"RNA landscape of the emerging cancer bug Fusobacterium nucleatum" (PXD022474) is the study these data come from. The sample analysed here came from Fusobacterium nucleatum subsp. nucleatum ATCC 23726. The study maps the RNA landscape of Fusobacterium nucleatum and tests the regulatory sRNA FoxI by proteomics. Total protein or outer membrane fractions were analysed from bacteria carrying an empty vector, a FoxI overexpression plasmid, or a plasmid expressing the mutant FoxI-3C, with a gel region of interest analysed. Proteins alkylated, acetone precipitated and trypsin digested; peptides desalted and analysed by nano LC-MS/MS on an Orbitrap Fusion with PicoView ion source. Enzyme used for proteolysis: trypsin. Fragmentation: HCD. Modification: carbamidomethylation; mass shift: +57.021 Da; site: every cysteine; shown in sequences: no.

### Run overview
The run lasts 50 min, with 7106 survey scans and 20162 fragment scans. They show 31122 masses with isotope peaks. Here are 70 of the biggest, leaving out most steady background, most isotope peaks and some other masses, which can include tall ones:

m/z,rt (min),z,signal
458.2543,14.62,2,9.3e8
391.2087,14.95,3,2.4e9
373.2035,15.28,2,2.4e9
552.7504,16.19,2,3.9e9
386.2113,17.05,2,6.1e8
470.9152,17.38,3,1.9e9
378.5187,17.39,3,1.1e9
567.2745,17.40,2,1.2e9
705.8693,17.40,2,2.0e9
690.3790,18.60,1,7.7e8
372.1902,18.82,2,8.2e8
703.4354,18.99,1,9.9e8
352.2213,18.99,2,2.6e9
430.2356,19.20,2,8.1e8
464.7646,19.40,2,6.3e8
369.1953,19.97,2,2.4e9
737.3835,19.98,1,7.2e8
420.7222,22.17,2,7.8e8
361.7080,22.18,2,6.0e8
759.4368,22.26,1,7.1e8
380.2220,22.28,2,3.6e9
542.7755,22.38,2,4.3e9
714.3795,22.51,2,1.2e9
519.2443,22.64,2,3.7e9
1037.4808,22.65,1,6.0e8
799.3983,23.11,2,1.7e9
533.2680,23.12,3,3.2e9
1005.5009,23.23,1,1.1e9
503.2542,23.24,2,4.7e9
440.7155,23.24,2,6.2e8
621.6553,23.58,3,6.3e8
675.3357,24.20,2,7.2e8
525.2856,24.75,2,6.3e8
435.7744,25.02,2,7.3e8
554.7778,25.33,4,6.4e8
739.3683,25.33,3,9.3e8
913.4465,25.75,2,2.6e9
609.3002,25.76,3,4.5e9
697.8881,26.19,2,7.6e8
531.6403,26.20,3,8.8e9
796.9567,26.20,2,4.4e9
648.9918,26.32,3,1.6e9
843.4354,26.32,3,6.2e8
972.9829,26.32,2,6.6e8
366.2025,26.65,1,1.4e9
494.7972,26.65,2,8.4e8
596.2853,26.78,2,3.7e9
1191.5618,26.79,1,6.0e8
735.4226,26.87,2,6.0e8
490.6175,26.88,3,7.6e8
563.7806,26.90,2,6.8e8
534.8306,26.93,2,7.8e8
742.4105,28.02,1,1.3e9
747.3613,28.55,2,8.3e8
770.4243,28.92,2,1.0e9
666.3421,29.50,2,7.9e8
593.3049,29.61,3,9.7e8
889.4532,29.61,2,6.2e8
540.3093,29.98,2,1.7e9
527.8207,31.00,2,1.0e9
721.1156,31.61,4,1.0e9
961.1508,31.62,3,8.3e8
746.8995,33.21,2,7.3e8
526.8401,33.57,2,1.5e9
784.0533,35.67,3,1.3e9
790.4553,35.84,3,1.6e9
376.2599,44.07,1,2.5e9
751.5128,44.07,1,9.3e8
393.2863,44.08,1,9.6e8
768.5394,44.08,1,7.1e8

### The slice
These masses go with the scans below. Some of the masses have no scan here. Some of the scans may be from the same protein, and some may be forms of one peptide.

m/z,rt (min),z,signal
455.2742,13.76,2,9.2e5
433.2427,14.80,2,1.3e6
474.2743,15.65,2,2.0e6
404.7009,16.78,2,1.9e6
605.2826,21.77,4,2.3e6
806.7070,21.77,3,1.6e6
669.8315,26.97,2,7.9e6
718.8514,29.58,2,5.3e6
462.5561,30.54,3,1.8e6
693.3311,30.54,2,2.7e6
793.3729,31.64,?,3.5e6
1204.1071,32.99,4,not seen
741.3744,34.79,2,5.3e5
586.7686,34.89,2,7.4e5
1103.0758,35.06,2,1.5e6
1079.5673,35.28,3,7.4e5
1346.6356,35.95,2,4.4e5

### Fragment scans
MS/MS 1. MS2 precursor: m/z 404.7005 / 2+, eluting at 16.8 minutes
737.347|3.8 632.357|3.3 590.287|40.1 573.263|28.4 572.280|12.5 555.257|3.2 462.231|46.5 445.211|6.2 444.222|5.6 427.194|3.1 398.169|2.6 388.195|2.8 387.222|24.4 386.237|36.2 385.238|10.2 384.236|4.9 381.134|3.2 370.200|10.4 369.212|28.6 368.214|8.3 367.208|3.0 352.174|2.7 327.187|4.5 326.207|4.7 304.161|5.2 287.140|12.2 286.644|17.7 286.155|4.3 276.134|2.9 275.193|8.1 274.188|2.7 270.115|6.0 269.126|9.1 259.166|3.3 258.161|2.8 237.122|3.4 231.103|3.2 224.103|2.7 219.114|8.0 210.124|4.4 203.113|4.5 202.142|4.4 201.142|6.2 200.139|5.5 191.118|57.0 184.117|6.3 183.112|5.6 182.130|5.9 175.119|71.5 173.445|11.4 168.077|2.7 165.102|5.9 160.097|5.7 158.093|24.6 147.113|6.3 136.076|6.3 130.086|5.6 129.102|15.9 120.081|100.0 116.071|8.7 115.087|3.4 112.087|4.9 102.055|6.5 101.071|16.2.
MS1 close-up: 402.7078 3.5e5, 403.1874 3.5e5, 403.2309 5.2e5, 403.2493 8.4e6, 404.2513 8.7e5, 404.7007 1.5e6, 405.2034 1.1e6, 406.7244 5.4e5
Call: AFQGTER
Est. probability: 90%
Fragment annotation: Imm-Q at 101.071; Imm-E at 102.055; Imm-R-NH3 at 112.087; Imm-F at 120.081; y1-NH3 at 158.093; y1 at 175.119; a2 at 191.118; b2 at 219.114; int FQ at 276.134; y2-H2O at 286.155; y5-H2O^2 at 286.644; y2 at 304.161; y4-H2O at 444.222; y4 at 462.231; y5-H2O at 572.280; y5-NH3 at 573.263; y5 at 590.287

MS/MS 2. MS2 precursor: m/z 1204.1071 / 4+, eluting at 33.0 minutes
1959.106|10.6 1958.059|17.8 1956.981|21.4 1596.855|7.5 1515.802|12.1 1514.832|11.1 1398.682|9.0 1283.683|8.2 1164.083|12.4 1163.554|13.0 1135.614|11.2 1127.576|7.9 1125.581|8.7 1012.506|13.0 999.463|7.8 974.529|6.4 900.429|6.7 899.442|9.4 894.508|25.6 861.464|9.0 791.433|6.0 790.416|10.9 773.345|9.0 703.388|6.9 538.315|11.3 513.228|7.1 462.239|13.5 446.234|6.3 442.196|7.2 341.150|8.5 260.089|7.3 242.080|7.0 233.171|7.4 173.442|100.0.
Call: no confident match

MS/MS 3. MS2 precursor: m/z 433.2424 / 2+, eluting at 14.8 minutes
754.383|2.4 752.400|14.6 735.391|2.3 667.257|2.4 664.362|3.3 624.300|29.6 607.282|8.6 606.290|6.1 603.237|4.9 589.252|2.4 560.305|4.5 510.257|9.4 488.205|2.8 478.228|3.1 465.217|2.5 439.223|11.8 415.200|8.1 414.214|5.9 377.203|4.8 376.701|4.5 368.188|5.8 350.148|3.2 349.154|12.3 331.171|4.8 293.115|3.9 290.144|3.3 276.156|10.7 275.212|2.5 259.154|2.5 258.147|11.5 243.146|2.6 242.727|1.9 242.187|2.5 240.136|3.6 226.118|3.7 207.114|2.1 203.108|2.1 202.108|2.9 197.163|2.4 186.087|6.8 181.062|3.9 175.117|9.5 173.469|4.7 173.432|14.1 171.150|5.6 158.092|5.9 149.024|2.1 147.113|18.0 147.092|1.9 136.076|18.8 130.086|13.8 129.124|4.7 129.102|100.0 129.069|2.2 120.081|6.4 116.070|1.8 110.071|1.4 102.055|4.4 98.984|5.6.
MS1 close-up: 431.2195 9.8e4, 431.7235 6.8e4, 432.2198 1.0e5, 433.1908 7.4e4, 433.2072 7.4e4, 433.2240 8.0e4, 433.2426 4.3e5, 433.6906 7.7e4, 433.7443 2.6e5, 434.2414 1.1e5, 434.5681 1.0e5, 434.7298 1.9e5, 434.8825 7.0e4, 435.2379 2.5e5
Call: IKNAYEK
Est. probability: 95%
Fragment annotation: Imm-E at 102.055; y1-H2O at 129.102; y1-NH3 at 130.086; Imm-Y at 136.076; y1 at 147.113; b2 at 242.187; y2-H2O at 258.147; y2 at 276.156; int NAY at 349.154; y6-NH3^2 at 368.188; y6^2 at 376.701; y3 at 439.223; y4 at 510.257; y5-H2O at 606.290; y5 at 624.300; y6 at 752.400

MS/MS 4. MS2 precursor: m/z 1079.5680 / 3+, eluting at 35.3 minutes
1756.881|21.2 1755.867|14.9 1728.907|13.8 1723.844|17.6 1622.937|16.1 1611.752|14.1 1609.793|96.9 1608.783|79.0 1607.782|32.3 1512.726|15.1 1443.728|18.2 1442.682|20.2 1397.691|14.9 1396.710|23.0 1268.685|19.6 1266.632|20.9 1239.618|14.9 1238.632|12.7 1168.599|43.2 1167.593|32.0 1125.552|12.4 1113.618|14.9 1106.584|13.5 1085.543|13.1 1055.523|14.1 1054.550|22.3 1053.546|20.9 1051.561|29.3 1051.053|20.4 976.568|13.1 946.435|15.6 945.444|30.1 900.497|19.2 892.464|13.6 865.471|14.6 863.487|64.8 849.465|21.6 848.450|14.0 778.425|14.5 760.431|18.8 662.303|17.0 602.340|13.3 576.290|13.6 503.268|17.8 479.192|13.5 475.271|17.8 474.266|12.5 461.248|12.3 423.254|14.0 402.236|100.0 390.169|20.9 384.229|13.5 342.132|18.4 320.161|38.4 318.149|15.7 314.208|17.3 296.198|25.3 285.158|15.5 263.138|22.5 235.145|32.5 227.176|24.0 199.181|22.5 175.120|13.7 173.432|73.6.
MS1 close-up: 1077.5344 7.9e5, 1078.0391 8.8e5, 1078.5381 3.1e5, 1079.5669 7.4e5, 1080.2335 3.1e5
Call: LLSVM[Oxidation]GINYQPEDHPWILHIPETLYLK isolated at M+1
Est. probability: 90%
Fragment annotation: a2 at 199.181; b2 at 227.176; b3-H2O at 296.198; b3 at 314.208; y3 at 423.254; y7 at 863.487; y8 at 976.568; y17^2 at 1051.053; y17^2+i at 1051.561; y18-NH3^2 at 1106.584; y9 at 1113.618; y13 at 1622.937

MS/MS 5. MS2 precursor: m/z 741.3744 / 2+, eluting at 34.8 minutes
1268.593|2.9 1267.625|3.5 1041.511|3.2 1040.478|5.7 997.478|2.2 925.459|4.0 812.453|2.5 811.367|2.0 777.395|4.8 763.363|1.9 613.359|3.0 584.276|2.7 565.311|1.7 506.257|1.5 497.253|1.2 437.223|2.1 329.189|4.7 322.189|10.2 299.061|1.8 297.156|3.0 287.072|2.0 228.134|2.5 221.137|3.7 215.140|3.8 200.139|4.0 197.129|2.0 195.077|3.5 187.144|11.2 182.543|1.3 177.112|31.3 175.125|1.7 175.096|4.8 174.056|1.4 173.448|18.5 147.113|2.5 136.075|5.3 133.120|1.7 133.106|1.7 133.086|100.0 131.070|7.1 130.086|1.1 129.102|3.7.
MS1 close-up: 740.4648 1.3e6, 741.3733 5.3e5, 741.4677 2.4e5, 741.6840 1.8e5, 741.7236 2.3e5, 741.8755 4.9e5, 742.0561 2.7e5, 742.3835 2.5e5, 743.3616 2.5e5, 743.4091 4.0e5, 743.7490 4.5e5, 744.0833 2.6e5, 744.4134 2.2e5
Call: TINLDNNIFDFR
Est. probability: 99%
Fragment annotation: a2 at 187.144; b2-H2O at 197.129; b2 at 215.140; y2 at 322.189; b3 at 329.189; y3 at 437.223; y4 at 584.276; y7 at 925.459; y8 at 1040.478; y10 at 1267.625

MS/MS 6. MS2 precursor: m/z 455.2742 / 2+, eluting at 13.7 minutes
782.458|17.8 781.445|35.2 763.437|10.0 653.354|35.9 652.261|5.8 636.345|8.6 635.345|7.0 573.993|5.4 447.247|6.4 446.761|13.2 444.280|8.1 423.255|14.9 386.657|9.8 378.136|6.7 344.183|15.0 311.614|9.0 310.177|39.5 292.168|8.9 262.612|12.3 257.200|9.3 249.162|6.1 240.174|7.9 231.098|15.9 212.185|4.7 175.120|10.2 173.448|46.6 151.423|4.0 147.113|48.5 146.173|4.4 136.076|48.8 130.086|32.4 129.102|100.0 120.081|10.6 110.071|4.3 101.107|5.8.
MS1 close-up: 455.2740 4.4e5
Call: KKTEIYK
Est. probability: 99%
Fragment annotation: a1 at 101.107; y1-H2O at 129.102; y1-NH3 at 130.086; Imm-Y at 136.076; y1 at 147.113; int TE at 231.098; b2-NH3 at 240.174; b2 at 257.200; y2-H2O at 292.168; y2 at 310.177; int TEI at 344.183; y3 at 423.255; precursor-NH3^2 at 446.761; y5-H2O at 635.345; y5 at 653.354; b6 at 763.437; y6 at 781.445

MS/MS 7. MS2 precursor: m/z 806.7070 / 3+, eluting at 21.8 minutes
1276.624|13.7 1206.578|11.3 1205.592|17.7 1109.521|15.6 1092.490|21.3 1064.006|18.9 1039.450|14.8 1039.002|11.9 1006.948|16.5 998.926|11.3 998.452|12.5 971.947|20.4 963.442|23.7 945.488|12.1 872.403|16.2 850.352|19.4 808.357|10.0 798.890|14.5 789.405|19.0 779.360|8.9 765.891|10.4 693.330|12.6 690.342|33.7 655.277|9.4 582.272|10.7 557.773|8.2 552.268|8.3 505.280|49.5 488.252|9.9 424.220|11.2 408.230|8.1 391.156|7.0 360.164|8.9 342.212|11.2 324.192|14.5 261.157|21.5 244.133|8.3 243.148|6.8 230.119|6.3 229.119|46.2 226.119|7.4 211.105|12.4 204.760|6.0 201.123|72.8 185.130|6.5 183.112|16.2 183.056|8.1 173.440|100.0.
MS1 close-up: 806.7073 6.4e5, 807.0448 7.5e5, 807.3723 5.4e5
Call: EVIAM[Oxidation]DKDSHALELCHENYK
Est. probability: 90%
Fragment annotation: a2 at 201.123; b2-H2O at 211.105; b2 at 229.119; b3-H2O at 324.192; y3 at 424.220; y13^2 at 808.357; y6 at 850.352; y14^2 at 872.403; y7 at 963.442; y8 at 1092.490; y10 at 1276.624

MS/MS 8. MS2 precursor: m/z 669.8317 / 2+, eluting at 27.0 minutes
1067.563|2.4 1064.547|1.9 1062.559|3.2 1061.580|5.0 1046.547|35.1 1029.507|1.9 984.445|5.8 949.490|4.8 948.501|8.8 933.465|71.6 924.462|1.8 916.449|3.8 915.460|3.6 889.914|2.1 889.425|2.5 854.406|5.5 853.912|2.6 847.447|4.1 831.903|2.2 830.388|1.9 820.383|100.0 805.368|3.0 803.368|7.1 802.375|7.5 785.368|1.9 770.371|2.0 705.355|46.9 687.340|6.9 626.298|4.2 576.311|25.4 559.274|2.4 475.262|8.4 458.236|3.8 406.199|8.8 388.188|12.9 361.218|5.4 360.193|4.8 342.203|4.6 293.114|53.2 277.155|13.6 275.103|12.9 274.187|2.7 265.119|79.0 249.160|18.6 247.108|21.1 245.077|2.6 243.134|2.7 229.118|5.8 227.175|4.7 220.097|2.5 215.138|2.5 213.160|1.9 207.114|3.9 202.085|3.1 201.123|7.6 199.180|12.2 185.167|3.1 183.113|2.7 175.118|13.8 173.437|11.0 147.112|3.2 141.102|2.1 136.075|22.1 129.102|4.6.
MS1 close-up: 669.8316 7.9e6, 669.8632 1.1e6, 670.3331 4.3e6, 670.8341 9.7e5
Call: EYLLDETNSVR
Est. probability: 99%
Fragment annotation: Imm-Y at 136.075; y1 at 175.118; int LL-CO at 199.180; int LD-CO at 201.123; int LL at 227.175; int LD at 229.118; int DE at 245.077; int YL-CO at 249.160; a2 at 265.119; y2 at 274.187; b2-H2O at 275.103; int YL at 277.155; b2 at 293.114; int LLD at 342.203; y3 at 361.218; b3-H2O at 388.188; b3 at 406.199; y4-NH3 at 458.236; y4 at 475.262; y5 at 576.311; y6-H2O at 687.340; y6 at 705.355; y7-H2O at 802.375; y7 at 820.383; y8-H2O at 915.460; y8-NH3 at 916.449; y8 at 933.465; y9-NH3 at 1029.507; y9 at 1046.547

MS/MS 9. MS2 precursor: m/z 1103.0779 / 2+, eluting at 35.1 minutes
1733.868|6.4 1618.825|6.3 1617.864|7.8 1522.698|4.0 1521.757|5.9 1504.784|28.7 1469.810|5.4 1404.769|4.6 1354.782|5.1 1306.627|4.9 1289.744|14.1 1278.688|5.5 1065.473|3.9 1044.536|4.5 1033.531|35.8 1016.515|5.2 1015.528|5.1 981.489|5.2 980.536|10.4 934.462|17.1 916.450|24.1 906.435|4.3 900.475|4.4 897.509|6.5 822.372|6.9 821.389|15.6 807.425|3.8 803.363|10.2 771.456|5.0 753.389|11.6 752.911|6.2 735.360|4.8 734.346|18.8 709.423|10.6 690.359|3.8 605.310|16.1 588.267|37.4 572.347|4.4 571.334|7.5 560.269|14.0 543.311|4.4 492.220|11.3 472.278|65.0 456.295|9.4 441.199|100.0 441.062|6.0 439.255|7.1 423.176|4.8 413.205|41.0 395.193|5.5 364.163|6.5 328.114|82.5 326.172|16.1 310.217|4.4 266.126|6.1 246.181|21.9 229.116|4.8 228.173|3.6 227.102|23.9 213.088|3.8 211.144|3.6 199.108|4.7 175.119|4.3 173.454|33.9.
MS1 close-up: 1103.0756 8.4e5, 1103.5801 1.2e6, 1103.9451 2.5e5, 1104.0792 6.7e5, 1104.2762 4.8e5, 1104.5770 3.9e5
Call: unidentified

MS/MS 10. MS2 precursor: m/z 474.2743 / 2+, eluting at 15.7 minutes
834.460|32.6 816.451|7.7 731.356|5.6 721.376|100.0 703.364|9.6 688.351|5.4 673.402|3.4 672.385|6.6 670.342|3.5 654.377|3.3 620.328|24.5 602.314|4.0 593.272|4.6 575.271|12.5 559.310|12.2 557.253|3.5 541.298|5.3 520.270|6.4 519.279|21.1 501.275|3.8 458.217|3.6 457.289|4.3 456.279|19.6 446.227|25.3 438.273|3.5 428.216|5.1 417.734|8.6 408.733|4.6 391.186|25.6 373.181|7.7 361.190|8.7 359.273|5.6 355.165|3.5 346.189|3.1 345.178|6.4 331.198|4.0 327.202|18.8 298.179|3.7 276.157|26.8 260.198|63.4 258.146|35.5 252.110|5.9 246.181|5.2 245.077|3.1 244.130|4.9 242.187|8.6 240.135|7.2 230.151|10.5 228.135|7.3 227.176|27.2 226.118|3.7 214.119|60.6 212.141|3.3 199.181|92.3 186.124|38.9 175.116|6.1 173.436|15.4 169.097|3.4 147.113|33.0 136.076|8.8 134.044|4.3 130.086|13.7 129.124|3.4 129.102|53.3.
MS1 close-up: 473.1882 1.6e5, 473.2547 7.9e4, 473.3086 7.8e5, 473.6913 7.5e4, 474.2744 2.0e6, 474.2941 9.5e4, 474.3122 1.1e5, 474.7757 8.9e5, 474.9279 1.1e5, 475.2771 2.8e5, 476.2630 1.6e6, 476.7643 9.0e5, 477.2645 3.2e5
Call: ILTTKDEK
Est. probability: 99%
Fragment annotation: y1-H2O at 129.102; y1-NH3 at 130.086; y1 at 147.113; a2 at 199.181; int TK-H2O at 212.141; b2 at 227.176; int TK at 230.151; int KD at 244.130; int DE at 245.077; y2-H2O at 258.146; y2 at 276.157; int TTK at 331.198; int TKD at 345.178; y6^2 at 361.190; y3 at 391.186; y7-H2O^2 at 408.733; y7^2 at 417.734; int TTKD at 446.227; y4 at 519.279; y5-H2O at 602.314; y5 at 620.328; y6-H2O at 703.364; y6 at 721.376; y7-H2O at 816.451; y7 at 834.460

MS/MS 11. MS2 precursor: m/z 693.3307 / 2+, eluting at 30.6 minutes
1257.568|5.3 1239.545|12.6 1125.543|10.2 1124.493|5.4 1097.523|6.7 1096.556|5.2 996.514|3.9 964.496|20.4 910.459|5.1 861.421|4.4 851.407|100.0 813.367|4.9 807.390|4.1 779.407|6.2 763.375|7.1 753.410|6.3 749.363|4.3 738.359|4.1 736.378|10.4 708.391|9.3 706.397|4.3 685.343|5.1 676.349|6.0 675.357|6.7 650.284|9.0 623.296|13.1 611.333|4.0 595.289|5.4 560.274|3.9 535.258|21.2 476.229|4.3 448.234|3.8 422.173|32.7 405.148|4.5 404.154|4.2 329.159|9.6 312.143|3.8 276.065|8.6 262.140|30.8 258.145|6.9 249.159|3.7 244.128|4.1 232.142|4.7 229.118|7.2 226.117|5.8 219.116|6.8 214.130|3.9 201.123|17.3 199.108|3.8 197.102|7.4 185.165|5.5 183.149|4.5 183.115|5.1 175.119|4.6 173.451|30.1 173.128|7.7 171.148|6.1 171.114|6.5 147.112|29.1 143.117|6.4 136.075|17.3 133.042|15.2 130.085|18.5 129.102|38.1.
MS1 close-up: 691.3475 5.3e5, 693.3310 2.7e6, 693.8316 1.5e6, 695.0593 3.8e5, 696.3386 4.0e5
Call: GRDFFLDLCDK
Est. probability: 99%
Fragment annotation: y1-H2O at 129.102; y1-NH3 at 130.085; Imm-C(cam) at 133.042; y1 at 147.112; b2-NH3 at 197.102; int LD-CO at 201.123; b2 at 214.130; int LD at 229.118; y2-H2O at 244.128; y2 at 262.140; int CD at 276.065; b3 at 329.159; y3-H2O at 404.154; y3-NH3 at 405.148; y3 at 422.173; a4 at 448.234; b4 at 476.229; y4 at 535.258; b5 at 623.296; y5 at 650.284; a6 at 708.391; b6 at 736.378; y6 at 763.375; b7 at 851.407; b8 at 964.496; b10 at 1239.545

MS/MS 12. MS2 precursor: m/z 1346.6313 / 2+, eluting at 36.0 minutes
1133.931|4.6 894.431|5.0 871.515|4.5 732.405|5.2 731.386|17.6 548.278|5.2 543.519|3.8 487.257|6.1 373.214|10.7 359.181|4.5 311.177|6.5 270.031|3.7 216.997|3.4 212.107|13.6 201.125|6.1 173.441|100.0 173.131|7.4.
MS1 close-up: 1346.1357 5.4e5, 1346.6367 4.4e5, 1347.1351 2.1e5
Call: SIVNPN[Deamidated]VFGYYDGLEEYPFNPEK
Est. probability: 25%
Competing matches: SIVN[Deamidated]PNVFGYYDGLEEYPFNPEK (20%); SIVNPNVFGYYDGLEEYPFNPEK isolated at M+1 (15%)
Fragment annotation for the first candidate: a2 at 173.131; b2 at 201.125; int VNP at 311.177; y3 at 373.214; y4 at 487.257; y6 at 731.386; y7 at 894.431

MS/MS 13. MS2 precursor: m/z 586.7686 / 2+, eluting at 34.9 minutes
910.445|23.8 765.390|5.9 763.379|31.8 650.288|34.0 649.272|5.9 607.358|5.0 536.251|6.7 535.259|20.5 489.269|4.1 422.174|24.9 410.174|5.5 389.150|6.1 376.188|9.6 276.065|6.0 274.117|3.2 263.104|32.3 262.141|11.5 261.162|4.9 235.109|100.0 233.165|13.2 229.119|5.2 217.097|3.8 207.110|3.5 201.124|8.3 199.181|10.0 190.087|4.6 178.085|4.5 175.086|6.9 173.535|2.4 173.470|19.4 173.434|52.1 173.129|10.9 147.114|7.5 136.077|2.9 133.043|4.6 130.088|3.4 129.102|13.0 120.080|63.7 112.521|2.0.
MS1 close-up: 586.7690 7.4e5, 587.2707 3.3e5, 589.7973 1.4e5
Compared with scan 11, this peptide measures about 213.12 Da lighter. The peaks in common include that scan's y1, y2, y3, y4, y5 and y6. Moved by the same mass: scan 11's b4 to 263.104 (b2 here), b5 to 410.174 (b3 here).
Call: DFFLDLCDK
Est. probability: 99%
Fragment annotation: Imm-F at 120.080; y1-H2O at 129.102; y1-NH3 at 130.088; Imm-C(cam) at 133.043; y1 at 147.114; int LD-CO at 201.124; int LD at 229.119; int FL-CO at 233.165; a2 at 235.109; int FL at 261.162; y2 at 262.141; b2 at 263.104; int CD at 276.065; int FLD at 376.188; int DLC at 389.150; b3 at 410.174; y3 at 422.174; y4 at 535.259; y5 at 650.288; y6 at 763.379; y7 at 910.445

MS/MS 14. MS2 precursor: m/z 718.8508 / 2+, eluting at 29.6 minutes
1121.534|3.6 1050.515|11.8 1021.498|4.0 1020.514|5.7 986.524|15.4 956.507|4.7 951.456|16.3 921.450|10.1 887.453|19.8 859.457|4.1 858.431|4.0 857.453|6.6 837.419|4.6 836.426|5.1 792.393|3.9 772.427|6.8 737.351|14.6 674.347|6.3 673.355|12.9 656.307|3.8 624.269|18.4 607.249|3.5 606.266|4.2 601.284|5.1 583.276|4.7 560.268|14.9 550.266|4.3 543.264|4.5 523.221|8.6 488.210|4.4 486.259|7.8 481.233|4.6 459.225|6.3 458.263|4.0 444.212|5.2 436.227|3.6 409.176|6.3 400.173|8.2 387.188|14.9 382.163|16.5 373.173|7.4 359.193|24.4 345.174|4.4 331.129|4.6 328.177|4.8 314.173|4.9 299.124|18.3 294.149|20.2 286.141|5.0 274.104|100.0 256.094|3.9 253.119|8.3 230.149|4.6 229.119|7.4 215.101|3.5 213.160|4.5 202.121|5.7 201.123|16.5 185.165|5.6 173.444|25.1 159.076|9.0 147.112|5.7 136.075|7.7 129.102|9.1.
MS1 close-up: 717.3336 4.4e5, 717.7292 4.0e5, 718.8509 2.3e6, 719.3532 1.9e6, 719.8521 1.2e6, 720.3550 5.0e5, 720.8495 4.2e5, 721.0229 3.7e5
Call: TGDIVDVITNDM[Oxidation]K
Est. probability: 99%
Fragment annotation: y1-H2O at 129.102; y1 at 147.112; b2 at 159.076; int IV-CO at 185.165; int DI-CO at 201.123; int IV at 213.160; int VD at 215.101; int DI at 229.119; y2-CH4SO at 230.149; b3-H2O at 256.094; b3 at 274.104; int GDI at 286.141; y2 at 294.149; int VDV at 314.173; a4 at 359.193; b4 at 387.188; y3 at 409.176; int ITND at 444.212; a5 at 458.263; b5 at 486.259; y4 at 523.221; y5-CH4SO at 560.268; b6-H2O at 583.276; b6 at 601.284; y5-NH3 at 607.249; y5 at 624.269; y6-CH4SO at 673.355; y6 at 737.351; y7-CH4SO at 772.427; y7 at 836.426; y8-CH4SO at 887.453; y8 at 951.456; y9-CH4SO at 986.524; y9 at 1050.515

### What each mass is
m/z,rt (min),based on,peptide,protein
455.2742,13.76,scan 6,KKTEIYK,Met-10+ like-protein (D5RAD3)
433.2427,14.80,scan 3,IKNAYEK,Met-10+ like-protein (D5RAD3)
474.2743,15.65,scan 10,ILTTKDEK,Met-10+ like-protein (D5RAD3)
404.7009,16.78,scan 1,AFQGTER,oadA
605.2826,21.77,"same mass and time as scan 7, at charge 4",EVIAM[Oxidation]DKDSHALELCHENYK,Met-10+ like-protein (D5RAD3)
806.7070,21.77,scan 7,EVIAM[Oxidation]DKDSHALELCHENYK,Met-10+ like-protein (D5RAD3)
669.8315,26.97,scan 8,EYLLDETNSVR,Met-10+ like-protein (D5RAD3)
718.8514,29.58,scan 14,TGDIVDVITNDM[Oxidation]K,Met-10+ like-protein (D5RAD3)
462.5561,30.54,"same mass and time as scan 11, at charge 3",GRDFFLDLCDK,Met-10+ like-protein (D5RAD3)
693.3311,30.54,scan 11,GRDFFLDLCDK,Met-10+ like-protein (D5RAD3)
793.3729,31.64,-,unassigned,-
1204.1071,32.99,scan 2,unassigned,-
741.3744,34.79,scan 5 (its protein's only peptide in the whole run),TINLDNNIFDFR,Aldose 1-epimerase (D5RFI5) (rests on one peptide)
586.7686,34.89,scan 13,DFFLDLCDK,Met-10+ like-protein (D5RAD3)
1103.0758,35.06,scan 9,unassigned,-
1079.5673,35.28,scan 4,LLSVM[Oxidation]GINYQPEDHPWILHIPETLYLK isolated at M+1,Met-10+ like-protein (D5RAD3)
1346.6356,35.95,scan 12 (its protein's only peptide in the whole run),SIVNPN[Deamidated]VFGYYDGLEEYPFNPEK (only a guess),"ABC transporter, substrate-binding protein, family 5 (D5RA40), if the peptide is right (rests on one peptide)"

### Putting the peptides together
- Scans 3, 4, 6, 7, 8, 10, 11, 13 and 14: 9 peptides of Met-10+ like-protein (HMPREF0397_0168, D5RAD3). These scans cover residues 35-47, 64-71, 81-87, 89-99, 241-260, 302-319 and 358-384 of its 393 residues.